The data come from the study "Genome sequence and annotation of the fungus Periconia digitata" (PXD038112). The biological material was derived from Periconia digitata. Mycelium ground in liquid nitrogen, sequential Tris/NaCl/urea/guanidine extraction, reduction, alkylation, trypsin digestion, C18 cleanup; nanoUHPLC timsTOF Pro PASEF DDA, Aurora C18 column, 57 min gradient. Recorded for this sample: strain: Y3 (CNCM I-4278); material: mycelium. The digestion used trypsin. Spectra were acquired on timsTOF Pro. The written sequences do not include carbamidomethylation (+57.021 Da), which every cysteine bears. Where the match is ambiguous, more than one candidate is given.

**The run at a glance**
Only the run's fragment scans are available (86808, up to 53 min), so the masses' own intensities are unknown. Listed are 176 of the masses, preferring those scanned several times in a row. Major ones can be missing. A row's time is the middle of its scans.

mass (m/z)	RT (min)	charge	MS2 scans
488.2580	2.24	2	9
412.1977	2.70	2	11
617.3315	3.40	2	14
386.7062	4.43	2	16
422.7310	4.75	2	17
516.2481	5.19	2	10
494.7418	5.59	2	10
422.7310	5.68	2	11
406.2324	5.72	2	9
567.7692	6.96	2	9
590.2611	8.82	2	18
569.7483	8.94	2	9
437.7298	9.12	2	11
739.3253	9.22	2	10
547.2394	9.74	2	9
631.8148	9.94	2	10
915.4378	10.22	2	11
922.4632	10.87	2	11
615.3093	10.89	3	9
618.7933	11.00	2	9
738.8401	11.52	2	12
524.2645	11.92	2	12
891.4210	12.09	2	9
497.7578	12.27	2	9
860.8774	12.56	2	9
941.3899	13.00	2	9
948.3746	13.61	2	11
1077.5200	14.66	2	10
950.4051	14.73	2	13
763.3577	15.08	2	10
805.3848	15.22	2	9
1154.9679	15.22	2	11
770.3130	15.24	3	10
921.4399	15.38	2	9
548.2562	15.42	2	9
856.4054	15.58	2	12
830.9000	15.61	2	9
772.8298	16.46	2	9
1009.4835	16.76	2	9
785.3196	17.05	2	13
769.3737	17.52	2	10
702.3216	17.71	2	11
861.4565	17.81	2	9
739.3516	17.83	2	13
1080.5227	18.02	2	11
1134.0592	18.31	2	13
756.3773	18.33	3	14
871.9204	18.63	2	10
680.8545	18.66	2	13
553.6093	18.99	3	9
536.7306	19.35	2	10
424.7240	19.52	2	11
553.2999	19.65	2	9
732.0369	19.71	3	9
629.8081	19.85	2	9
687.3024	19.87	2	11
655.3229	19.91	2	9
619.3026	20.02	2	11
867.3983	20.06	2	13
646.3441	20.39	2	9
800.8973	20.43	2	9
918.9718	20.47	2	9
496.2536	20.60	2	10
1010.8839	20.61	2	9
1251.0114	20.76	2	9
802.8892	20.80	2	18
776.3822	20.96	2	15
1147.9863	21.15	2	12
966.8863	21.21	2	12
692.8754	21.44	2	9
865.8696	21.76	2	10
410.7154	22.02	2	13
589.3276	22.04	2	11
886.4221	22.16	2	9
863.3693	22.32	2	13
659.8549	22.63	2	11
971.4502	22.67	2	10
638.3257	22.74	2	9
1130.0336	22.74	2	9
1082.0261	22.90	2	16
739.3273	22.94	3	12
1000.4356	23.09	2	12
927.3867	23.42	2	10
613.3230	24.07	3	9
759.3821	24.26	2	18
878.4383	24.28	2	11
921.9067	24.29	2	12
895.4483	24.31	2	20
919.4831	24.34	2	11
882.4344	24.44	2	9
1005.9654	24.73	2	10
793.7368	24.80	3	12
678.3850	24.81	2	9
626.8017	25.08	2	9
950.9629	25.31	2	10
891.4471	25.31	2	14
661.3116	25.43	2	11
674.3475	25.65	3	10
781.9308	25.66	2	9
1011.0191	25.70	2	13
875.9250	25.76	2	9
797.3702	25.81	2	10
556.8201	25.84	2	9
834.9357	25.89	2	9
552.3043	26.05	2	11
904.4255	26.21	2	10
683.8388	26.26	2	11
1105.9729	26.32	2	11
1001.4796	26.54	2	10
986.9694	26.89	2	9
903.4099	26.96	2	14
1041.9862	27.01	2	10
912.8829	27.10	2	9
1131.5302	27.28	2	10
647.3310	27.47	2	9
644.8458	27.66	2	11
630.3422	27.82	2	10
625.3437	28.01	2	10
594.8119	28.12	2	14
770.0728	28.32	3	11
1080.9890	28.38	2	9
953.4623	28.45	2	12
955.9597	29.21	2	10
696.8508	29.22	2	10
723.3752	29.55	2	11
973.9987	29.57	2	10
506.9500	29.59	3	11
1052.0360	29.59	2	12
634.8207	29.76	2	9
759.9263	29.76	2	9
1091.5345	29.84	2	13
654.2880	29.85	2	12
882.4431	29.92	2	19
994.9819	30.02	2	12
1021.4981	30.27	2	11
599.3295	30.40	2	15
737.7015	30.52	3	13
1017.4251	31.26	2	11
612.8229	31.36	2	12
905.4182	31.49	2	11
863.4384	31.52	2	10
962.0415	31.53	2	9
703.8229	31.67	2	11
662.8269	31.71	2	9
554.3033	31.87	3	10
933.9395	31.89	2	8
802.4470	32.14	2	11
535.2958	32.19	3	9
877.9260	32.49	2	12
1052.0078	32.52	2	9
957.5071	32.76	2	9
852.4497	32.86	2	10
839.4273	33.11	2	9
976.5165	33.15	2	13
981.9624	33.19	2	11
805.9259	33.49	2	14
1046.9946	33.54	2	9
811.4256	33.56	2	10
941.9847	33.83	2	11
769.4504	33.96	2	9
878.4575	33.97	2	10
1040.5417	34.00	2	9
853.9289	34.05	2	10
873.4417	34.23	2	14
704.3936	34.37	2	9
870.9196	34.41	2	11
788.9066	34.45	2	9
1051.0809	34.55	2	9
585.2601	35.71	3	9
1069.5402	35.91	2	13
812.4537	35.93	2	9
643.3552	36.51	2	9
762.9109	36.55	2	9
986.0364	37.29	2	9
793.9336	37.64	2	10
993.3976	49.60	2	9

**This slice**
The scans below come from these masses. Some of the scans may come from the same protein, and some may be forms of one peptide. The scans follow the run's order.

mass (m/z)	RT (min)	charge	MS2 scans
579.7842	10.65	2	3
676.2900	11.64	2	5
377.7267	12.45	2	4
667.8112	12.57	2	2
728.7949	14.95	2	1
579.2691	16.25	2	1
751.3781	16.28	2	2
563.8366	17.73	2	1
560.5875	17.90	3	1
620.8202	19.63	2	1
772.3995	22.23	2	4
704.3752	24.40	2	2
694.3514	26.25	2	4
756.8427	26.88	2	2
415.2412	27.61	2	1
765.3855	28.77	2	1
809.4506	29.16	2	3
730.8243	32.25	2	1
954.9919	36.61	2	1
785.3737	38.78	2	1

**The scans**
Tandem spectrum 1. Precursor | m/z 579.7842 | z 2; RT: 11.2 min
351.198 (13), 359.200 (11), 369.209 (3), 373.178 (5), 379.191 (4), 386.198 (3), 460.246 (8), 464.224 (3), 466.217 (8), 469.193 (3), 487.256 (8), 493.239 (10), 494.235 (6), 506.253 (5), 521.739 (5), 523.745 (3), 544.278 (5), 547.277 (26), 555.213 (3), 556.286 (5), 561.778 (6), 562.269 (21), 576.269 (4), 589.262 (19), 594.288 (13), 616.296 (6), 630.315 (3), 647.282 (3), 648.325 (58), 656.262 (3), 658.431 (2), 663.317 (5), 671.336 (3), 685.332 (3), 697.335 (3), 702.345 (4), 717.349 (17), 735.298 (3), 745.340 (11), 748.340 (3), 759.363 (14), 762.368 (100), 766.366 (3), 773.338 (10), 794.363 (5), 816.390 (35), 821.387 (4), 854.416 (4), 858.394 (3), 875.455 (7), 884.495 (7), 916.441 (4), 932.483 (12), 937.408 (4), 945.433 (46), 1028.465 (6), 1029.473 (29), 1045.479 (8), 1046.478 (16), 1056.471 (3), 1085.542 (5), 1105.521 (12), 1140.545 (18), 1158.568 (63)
Fragment ions:
y3 +PSR 359.200
y4 +T 460.246
y5 +S 547.277
y6 +T 648.325
y7 +N 762.368
y8 +I 875.455
y9 +G 932.483
y6-H2O 630.315
y7-NH3 745.340
y7-NH3++ 373.178
y10-H2O++ 506.253
b4-H2O 379.191
b5-H2O 493.239
b6-H2O 594.288
prec 1158.568
internal-GINT 386.198
First choice: EPGINTSTPSR
Estimated confidence: 0.99
Alternative assignments: n/a

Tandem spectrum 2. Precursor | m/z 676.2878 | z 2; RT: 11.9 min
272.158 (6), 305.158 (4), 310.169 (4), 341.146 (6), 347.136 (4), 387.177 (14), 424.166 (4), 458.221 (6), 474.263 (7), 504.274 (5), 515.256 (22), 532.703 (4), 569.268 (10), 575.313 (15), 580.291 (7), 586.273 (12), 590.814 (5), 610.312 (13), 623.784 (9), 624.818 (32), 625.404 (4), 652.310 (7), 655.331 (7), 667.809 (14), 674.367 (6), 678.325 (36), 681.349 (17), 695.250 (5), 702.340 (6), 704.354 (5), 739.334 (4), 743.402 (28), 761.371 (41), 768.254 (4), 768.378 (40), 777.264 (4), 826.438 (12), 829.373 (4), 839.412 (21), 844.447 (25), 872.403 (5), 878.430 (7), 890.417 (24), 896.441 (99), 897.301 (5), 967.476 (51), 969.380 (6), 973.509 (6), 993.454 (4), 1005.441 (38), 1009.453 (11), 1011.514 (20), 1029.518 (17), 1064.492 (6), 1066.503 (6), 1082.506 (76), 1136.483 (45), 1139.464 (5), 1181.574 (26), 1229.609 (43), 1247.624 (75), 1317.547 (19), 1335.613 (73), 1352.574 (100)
Fragment ions:
y4 474.263
y5 +T 575.313
y6 +E 704.354
y7 +G 761.371
y8 +E 890.417
y9 +D 1005.441
y10 +M 1136.483
b3 +SQM 347.136
b7 777.264
y8-H2O 872.403
First choice: SQMDEGETAVER
Estimated confidence: 0.99
Alternative assignments: n/a

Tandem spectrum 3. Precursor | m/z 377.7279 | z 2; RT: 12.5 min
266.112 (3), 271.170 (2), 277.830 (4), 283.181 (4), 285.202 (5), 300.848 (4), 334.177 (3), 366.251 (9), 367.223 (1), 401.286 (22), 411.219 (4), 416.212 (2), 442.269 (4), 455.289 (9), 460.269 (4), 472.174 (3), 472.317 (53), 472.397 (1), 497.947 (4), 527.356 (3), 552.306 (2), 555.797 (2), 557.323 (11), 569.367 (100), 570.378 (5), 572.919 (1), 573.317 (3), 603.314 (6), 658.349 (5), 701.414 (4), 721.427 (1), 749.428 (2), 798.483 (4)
Fragment ions:
y3 +LLR 401.286
y4 +A 472.317
y5 +P 569.367
y4-NH3 455.289
b3-NH3 266.112
First choice: ANPALLR
Estimated confidence: 0.80
Alternative assignments: n/a

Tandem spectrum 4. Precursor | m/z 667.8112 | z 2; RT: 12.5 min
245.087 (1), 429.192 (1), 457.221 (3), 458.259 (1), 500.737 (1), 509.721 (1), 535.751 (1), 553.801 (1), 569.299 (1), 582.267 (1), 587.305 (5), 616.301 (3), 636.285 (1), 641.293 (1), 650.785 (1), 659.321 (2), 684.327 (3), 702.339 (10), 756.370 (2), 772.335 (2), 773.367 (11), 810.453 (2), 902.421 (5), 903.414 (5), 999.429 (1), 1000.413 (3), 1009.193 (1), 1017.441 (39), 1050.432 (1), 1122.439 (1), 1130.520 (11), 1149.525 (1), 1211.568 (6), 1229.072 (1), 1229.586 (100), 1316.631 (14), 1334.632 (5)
Fragment ions: none made
First choice: no reliable match

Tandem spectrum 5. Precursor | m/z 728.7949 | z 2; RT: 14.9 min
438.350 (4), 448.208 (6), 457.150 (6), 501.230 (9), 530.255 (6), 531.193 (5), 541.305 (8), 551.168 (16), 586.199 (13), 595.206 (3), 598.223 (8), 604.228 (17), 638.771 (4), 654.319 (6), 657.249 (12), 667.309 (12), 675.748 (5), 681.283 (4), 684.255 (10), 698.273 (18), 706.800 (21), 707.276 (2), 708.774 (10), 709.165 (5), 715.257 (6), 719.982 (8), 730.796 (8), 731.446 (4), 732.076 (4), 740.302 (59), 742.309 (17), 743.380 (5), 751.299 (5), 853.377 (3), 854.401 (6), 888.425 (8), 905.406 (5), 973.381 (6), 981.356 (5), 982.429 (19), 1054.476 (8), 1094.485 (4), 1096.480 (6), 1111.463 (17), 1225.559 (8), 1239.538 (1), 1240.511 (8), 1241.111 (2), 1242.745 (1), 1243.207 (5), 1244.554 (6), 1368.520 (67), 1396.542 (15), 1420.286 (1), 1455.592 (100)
Fragment ions:
y4 448.208
y6 +YE 740.302
y7 +I 853.377
y8 +E 982.429
y9 +E 1111.463
y10 +E 1240.511
b4-H2O 457.150
b5-H2O 586.199
First choice: ESEEEIYEEGDK
Estimated confidence: 0.99
Alternative assignments: n/a

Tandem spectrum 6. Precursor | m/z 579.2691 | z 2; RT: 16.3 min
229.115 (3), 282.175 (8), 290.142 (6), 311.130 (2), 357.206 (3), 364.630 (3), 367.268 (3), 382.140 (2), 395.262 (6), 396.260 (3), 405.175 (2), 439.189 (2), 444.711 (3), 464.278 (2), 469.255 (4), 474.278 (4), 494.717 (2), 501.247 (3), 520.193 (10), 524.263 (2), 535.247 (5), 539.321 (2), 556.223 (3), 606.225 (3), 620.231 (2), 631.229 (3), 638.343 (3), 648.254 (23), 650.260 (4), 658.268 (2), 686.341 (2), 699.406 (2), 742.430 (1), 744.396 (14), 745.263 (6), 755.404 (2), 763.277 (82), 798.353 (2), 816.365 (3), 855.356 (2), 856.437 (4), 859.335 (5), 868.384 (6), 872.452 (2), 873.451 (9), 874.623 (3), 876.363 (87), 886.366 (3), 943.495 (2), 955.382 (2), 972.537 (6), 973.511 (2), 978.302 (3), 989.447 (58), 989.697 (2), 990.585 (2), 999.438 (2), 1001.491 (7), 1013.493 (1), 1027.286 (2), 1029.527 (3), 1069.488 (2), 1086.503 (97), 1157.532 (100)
Fragment ions:
y2 +DR 290.142
y3 +D 405.175
y4 +D 520.193
y5 +Q 648.254
y6 +D 763.277
y6++ 382.140
y7 +L 876.363
y8 +L 989.447
y9 +P 1086.503
b3 +APL 282.175
b4 +L 395.262
b6 +DQ 638.343
b8 +DD 868.384
y5-NH3 631.229
y6-H2O 745.263
y7-NH3 859.335
y9-NH3 1069.488
y9-NH3++ 535.247
a4 367.268
prec 1157.532
internal-LD 229.115
First choice: APLLDQDDDR
Estimated confidence: 0.99
Alternative assignments: n/a

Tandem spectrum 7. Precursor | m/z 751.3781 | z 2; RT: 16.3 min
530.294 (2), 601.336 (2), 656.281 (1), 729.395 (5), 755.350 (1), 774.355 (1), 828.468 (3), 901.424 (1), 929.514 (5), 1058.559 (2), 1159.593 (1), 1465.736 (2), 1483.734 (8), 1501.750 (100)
Fragment ions:
y5 530.294
y6 +A 601.336
y7 +Q 729.395
y8 +V 828.468
y9 +T 929.514
y10 +E 1058.559
y11 +T 1159.593
b9 901.424
b7-H2O 656.281
b8-H2O 755.350
prec 1501.750
First choice: PGSTTETVQAAVNAR
Estimated confidence: 0.99
Alternative assignments: n/a

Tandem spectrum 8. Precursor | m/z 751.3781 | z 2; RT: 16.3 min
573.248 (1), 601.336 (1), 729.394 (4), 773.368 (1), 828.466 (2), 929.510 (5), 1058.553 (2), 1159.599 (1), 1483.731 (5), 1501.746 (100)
The same precursor as scan 7 and at about the same time. The peaks in common include that scan's y6, y7, y8, y9, y10 and y11.
Fragment ions:
y6 601.336
y7 +Q 729.394
y8 +V 828.466
y9 +T 929.510
y10 +E 1058.553
y11 +T 1159.599
b6 573.248
b8 +TV 773.368
prec 1501.746
First choice: PGSTTETVQAAVNAR
Estimated confidence: 0.90
Alternative assignments: n/a

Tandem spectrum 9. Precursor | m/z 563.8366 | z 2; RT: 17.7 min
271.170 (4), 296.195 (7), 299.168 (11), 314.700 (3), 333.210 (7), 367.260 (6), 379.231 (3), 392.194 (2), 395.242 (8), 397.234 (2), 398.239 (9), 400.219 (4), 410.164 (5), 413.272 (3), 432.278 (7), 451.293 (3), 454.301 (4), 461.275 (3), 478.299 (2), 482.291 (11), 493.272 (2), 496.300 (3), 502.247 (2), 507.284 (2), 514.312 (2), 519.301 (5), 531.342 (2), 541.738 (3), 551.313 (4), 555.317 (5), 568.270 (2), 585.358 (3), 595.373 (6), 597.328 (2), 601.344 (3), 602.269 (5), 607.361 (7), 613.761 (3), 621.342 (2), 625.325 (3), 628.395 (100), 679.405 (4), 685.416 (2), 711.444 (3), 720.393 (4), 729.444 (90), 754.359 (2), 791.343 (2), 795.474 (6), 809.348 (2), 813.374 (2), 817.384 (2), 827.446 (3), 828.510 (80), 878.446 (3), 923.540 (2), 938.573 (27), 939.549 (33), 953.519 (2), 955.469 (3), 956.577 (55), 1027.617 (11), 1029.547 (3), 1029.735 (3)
Fragment ions:
y3 +VSK 333.210
y4 +V 432.278
y5 +V 531.342
y6 +P 628.395
y6++ 314.700
y7 +T 729.444
y8 +V 828.510
y9 +Q 956.577
y10 +A 1027.617
y10++ 514.312
b3 +VAQ 299.168
b4 +V 398.239
y7-H2O 711.444
y9-H2O 938.573
y9-NH3 939.549
a3 271.170
prec-NH3++ 555.317
internal-PVV 296.195
internal-PVVVS 482.291
First choice: VAQVTPVVVSK
Estimated confidence: 0.99
Alternative assignments: n/a

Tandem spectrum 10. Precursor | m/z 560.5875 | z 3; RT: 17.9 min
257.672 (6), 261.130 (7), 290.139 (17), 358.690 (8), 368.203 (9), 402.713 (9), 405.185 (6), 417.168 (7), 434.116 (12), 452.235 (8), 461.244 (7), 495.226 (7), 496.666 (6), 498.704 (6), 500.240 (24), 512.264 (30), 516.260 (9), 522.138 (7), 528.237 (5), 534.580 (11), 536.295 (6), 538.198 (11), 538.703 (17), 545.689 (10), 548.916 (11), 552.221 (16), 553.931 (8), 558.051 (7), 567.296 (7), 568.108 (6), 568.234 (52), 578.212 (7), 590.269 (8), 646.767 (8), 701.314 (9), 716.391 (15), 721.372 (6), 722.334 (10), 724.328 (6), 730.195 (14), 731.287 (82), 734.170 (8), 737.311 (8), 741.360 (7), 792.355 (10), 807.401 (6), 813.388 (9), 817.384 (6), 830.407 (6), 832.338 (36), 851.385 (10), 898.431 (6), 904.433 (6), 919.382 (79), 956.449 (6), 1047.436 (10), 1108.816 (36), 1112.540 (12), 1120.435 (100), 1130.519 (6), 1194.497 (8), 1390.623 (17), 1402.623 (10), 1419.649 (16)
Fragment ions:
y4 568.234
y5 +Y 731.287
y6 +T 832.338
y7 +S 919.382
y8 +Q 1047.436
y9 +F 1194.497
y11 +KP 1419.649
b9 1112.540
b11 +YD 1390.623
y11-NH3 1402.623
y11-H2O++ 701.314
b7-H2O 830.407
internal-PFQSTY 724.328
First choice: PYKPFQSTYYDDR
Estimated confidence: 0.99
Alternative assignments: n/a

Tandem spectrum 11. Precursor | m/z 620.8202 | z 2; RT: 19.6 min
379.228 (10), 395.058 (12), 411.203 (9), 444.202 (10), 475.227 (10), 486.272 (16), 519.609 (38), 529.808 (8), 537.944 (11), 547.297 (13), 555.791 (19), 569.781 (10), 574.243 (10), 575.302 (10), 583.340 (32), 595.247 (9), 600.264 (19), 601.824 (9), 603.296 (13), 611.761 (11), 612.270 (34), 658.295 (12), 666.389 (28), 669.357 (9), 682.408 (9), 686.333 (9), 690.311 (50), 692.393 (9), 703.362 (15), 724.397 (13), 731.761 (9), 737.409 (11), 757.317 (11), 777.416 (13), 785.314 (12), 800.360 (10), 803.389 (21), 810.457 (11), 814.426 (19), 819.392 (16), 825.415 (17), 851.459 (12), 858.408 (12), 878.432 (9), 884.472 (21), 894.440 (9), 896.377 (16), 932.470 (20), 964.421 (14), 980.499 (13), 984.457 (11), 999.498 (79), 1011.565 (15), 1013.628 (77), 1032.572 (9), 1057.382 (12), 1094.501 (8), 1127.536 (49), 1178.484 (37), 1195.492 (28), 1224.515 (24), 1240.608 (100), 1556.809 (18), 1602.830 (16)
Fragment ions:
y5 583.340
y6 +V 682.408
y8 +SD 884.472
y9 +D 999.498
y10 +Q 1127.536
b4 444.202
b6 +DV 658.295
b9-NH3 964.421
First choice: IQDSDVPEPIK
Estimated confidence: 0.99
Alternative assignments: n/a

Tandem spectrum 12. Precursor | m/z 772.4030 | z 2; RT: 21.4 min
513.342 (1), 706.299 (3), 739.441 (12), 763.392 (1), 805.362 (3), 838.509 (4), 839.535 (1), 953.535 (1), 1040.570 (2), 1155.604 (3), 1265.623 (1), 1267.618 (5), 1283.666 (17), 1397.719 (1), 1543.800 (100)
Fragment ions:
y4 513.342
y6 +PE 739.441
y7 +V 838.509
y8 +D 953.535
y9 +S 1040.570
y10 +D 1155.604
y11 +Q 1283.666
b6 706.299
b7 +V 805.362
y11-H2O 1265.623
prec-H2O++ 763.392
prec 1543.800
First choice: FIQDSDVPEPIKR
Estimated confidence: 0.99
Alternative assignments: n/a

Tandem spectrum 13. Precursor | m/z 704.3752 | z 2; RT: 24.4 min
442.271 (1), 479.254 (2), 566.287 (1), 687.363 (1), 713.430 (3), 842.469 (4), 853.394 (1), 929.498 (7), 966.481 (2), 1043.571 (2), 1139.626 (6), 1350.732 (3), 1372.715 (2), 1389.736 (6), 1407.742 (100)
Fragment ions:
y4 442.271
y7 +SAI 713.430
y8 +E 842.469
y9 +S 929.498
y11 +PI 1139.626
y14 +PGG 1350.732
b6 479.254
b7 +S 566.287
b10 +ESA 853.394
b11 +I 966.481
prec 1407.742
First choice: GPGGPISESAIAPVR
Estimated confidence: 0.99
Alternative assignments: n/a

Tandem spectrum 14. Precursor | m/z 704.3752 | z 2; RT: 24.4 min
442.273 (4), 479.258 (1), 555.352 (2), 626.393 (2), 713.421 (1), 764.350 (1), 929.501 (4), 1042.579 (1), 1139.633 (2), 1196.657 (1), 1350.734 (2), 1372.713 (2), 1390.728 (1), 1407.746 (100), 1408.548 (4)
The same precursor as scan 13 and at about the same time. Shared peaks include that scan's b6, y4, y7, y9, y11 and y14.
Fragment ions:
y4 442.273
y5 +I 555.352
y6 +A 626.393
y7 +S 713.421
y9 +SE 929.501
y10 +I 1042.579
y11 +P 1139.633
y12 +G 1196.657
y14 +PG 1350.734
b6 479.258
b9-H2O 764.350
prec 1407.746
First choice: GPGGPISESAIAPVR
Estimated confidence: 0.99
Alternative assignments: n/a

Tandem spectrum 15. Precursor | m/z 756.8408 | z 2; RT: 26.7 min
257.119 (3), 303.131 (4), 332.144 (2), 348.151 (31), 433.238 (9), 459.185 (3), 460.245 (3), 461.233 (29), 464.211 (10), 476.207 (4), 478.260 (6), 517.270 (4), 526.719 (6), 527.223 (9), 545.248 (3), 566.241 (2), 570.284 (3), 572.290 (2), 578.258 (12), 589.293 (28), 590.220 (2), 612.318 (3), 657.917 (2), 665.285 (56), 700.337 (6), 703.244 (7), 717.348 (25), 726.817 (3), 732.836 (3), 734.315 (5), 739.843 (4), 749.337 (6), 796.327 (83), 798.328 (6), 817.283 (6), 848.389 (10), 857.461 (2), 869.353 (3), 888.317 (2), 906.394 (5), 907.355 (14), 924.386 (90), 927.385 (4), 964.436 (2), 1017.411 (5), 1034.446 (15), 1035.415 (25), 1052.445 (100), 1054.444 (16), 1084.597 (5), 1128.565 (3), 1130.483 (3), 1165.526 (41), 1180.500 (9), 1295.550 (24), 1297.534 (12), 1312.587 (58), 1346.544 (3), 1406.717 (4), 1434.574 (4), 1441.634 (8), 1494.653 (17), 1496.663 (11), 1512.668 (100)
Fragment ions:
y4 464.211
y5 +N 578.258
y6 +S 665.285
y7 +M 796.327
y8 +Q 924.386
y9 +Q 1052.445
y9++ 526.719
y10 +I 1165.526
y11 +F 1312.587
y12 +E 1441.634
b3 +AEF 348.151
b4 +I 461.233
b5 +Q 589.293
b6 +Q 717.348
b7 +M 848.389
b10 +SNM 1180.500
y8-NH3 907.355
y9-H2O 1034.446
y9-NH3 1035.415
a4 433.238
prec 1512.668
internal-FIQQ 517.270
First choice: AEFIQQMSNMDAK
Estimated confidence: 0.99
Alternative assignments: n/a

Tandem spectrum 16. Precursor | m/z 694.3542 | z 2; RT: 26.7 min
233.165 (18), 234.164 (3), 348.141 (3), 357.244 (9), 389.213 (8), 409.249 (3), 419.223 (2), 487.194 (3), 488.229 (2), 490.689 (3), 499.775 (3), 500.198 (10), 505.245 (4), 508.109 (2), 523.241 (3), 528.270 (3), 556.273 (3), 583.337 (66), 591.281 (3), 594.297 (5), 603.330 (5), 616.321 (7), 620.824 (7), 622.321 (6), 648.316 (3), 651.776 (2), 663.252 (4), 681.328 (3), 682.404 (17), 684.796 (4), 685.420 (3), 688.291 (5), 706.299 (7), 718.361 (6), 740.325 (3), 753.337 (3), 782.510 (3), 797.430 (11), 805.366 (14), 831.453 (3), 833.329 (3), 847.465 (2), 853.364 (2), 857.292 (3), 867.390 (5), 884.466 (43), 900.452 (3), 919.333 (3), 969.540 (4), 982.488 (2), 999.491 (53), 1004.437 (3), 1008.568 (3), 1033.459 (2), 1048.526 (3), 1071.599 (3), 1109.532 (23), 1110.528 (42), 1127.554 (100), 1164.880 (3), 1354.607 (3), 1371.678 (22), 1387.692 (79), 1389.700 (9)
Against scan 11, the neutral mass is about 147.07 Da heavier. The peaks in common include that scan's y5, y6, y8, y9 and y10. Shifted by that mass: scan 11's b4 to 591.281 (b5 here), b6 to 805.366 (b7 here).
Fragment ions:
y3 +PIK 357.244
y5 +PE 583.337
y6 +V 682.404
y7 +D 797.430
y8 +S 884.466
y9 +D 999.491
y10 +Q 1127.554
y11++ +I 620.824
b3 +FIQ 389.213
b5 +DS 591.281
b6 +D 706.299
b7 +V 805.366
y9-NH3 982.488
y10-H2O 1109.532
b6-H2O 688.291
b10-H2O 1110.528
a2 233.165
prec 1387.692
First choice: FIQDSDVPEPIK
Estimated confidence: 0.99
Alternative assignments: n/a

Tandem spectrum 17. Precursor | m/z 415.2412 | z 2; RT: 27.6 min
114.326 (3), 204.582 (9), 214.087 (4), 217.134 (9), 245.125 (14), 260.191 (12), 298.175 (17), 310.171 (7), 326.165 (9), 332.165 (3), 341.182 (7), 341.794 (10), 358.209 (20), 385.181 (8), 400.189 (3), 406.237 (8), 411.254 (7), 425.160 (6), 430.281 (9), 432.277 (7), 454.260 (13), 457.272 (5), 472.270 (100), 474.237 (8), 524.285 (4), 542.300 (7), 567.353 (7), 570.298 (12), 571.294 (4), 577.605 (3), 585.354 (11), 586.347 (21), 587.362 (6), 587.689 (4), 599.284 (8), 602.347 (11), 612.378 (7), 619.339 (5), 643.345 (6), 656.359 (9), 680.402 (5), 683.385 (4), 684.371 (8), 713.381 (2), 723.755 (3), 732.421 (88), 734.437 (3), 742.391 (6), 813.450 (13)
Fragment ions:
y2 +IK 260.191
y4 +PD 472.270
y5 +I 585.354
y6 +F 732.421
b2 +PF 245.125
b3 +I 358.209
y4-H2O 454.260
y5-H2O 567.353
a2 217.134
prec-H2O++ 406.237
internal-IPD 326.165
First choice: PFIPDIK
Estimated confidence: 0.99
Alternative assignments: n/a

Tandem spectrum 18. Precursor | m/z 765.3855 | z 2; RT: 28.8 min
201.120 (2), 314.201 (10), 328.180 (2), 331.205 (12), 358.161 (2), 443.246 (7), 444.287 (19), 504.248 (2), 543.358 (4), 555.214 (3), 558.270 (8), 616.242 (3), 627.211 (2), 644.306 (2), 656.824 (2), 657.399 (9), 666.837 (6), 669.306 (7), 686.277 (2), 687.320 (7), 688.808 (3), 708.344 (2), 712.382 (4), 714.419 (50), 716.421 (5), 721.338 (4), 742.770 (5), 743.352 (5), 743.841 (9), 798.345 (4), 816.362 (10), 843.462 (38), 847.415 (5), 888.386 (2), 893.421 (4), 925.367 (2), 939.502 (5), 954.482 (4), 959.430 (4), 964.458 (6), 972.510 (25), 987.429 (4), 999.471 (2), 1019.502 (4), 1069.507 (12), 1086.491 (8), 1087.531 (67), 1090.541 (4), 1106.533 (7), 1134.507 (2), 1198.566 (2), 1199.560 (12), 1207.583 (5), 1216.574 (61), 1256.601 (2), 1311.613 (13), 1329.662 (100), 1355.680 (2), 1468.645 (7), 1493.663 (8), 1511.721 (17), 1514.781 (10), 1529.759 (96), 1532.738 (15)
Fragment ions:
y3 +GVR 331.205
y4 +L 444.287
y5 +V 543.358
y6 +N 657.399
y7 +G 714.419
y8 +E 843.462
y9 +E 972.510
y10 +D 1087.531
y11 +E 1216.574
y12 +I 1329.662
b2 +TV 201.120
b3 +I 314.201
b4 +E 443.246
b5 +D 558.270
b6 +E 687.320
b7 +E 816.362
b9 +GN 987.429
b10 +V 1086.491
b11 +L 1199.560
b12 +G 1256.601
b13 +V 1355.680
y9-H2O 954.482
y10-H2O 1069.507
y11-H2O 1198.566
y12-NH3++ 656.824
b6-H2O 669.306
b7-H2O 798.345
a9 959.430
internal-IED 358.161
First choice: TVIEDEEGNVLGVR
Estimated confidence: 0.99
Alternative assignments: n/a

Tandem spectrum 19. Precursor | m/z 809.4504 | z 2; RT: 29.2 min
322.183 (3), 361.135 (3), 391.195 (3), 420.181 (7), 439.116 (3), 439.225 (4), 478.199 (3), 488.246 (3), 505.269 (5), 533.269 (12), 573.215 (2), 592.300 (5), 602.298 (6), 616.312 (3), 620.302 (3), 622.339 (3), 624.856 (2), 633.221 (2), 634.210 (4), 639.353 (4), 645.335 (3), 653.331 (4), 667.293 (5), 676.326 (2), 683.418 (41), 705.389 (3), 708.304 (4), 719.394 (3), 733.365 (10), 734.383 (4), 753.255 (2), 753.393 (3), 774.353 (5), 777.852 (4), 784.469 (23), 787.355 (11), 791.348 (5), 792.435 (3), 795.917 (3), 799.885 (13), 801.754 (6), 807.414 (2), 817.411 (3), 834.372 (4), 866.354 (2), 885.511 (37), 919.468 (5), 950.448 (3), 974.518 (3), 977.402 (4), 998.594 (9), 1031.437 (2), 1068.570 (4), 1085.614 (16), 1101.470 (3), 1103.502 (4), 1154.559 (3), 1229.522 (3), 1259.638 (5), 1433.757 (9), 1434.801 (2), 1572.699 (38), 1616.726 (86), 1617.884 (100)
Fragment ions: none made
First choice: unknown

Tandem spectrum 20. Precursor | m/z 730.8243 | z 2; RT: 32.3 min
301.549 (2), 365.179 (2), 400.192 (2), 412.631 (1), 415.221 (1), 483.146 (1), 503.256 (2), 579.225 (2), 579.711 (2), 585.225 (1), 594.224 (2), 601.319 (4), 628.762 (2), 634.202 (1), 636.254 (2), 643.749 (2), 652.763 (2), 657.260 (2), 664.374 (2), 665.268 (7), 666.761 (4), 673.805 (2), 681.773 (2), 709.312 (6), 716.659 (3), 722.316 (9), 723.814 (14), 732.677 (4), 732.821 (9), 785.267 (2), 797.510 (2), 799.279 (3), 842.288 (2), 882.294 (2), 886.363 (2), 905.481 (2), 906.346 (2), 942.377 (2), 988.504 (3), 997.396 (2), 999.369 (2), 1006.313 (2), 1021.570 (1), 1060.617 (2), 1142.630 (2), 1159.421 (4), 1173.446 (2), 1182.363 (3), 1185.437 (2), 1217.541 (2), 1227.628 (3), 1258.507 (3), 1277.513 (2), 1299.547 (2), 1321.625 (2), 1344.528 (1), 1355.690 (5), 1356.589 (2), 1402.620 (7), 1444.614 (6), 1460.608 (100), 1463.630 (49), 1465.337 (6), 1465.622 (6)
Fragment ions: none made
First choice: no reliable match

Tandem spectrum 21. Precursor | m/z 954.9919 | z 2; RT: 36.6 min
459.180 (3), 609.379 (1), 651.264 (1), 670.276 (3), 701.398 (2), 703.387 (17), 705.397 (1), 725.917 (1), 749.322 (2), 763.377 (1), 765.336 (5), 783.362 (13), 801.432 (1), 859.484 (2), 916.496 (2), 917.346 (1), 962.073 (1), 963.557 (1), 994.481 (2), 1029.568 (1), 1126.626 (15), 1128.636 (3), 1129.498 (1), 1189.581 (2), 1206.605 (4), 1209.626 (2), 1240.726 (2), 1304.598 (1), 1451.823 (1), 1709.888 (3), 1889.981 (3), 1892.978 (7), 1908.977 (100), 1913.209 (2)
Fragment ions:
y6 703.387
y8 +GV 859.484
y9 +G 916.496
y10 +L 1029.568
y11 +P 1126.626
y15++ 725.917
b5 459.180
b8 +PGG 670.276
b9 +L 783.362
b14 1206.605
b14-NH3 1189.581
prec 1908.977
First choice: AENSGPGGLPLGGVPGNFLR
Estimated confidence: 0.90
Alternative assignments: n/a

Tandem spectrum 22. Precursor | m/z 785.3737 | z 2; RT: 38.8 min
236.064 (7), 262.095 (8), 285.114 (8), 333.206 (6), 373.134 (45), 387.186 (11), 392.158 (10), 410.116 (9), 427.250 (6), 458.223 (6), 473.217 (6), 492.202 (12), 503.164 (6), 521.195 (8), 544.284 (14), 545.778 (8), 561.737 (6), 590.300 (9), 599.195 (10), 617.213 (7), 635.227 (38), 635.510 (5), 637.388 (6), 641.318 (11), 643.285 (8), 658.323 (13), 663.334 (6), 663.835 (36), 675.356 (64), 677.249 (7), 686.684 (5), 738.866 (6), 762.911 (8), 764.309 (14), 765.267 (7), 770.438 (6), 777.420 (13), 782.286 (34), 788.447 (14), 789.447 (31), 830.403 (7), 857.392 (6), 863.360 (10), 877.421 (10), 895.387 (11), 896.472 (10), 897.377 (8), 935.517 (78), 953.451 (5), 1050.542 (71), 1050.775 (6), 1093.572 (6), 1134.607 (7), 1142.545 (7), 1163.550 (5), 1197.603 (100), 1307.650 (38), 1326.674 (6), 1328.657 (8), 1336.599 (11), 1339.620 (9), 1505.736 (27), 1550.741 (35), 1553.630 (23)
Fragment ions:
y3 +VSK 333.206
y6 +NDI 675.356
y7 +L 788.447
y8 +F 935.517
y9 +D 1050.542
y10 +F 1197.603
y11++ +Q 663.334
b3 +DEQ 373.134
b5 +FD 635.227
b6 +F 782.286
b7 +L 895.387
b11 1336.599
y7-H2O 770.438
y10-H2O++ 590.300
y11-H2O 1307.650
b5-H2O 617.213
b6-NH3 765.267
First choice: DEQFDFLNDIVSK
Estimated confidence: 0.99
Alternative assignments: n/a

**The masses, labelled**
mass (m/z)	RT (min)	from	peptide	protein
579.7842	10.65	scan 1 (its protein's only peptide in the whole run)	EPGINTSTPSR	Iron-sulfur assembly protein 1 (A0A9W4XSZ8) (rests on one peptide)
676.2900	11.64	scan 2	SQMDEGETAVER	Na+/H+ antiporter (A0A9W4USY8)
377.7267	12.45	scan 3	ANPALLR (uncertain)	Cytochrome c oxidase assembly factor 3 (A0A9W4UAS9), if the peptide is right
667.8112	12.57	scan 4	unknown	-
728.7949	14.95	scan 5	ESEEEIYEEGDK	Na+/H+ antiporter (A0A9W4USY8)
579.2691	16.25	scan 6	APLLDQDDDR	Na+/H+ antiporter (A0A9W4USY8)
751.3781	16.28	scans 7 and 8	PGSTTETVQAAVNAR	Cytochrome c oxidase assembly factor 3 (A0A9W4UAS9)
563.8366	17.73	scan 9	VAQVTPVVVSK	NCT transcriptional regulatory complex subunit A (A0A9W4UL90)
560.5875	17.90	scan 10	PYKPFQSTYYDDR	Cytochrome c oxidase assembly factor 3 (A0A9W4UAS9)
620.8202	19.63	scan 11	IQDSDVPEPIK	Na+/H+ antiporter (A0A9W4USY8)
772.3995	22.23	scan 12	FIQDSDVPEPIKR	Na+/H+ antiporter (A0A9W4USY8)
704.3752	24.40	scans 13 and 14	GPGGPISESAIAPVR	Na+/H+ antiporter (A0A9W4USY8)
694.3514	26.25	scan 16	FIQDSDVPEPIK	Na+/H+ antiporter (A0A9W4USY8)
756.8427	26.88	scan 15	AEFIQQMSNMDAK	Na+/H+ antiporter (A0A9W4USY8)
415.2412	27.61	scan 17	PFIPDIK	Na+/H+ antiporter (A0A9W4USY8)
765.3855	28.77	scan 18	TVIEDEEGNVLGVR	Na+/H+ antiporter (A0A9W4USY8)
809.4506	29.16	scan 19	unknown	-
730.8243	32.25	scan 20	unknown	-
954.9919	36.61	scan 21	AENSGPGGLPLGGVPGNFLR	Na+/H+ antiporter (A0A9W4USY8)
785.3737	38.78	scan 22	DEQFDFLNDIVSK	NCT transcriptional regulatory complex subunit A (A0A9W4UL90)

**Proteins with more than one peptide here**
- Scans 2, 5, 6, 11, 12, 13, 14, 15, 16, 17, 18 and 21: 11 peptides of Na+/H+ antiporter (PDIGIT_LOCUS14453, A0A9W4USY8). These scans cover residues 353-359, 490-509, 537-551, 590-615, 791-800, 815-827, 832-844 and 978-989 of its 1102 residues.
- Scans 7, 8 and 10: 2 peptides of Cytochrome c oxidase assembly factor 3 (PDIGIT_LOCUS5515, A0A9W4UAS9). These scans cover residues 2-14 and 76-90 of its 91 residues. Scan 3 may belong here too.
- Scans 9 and 22: 2 peptides of NCT transcriptional regulatory complex subunit A (PDIGIT_LOCUS10185, A0A9W4UL90). These scans cover residues 154-164 and 201-213 of its 249 residues.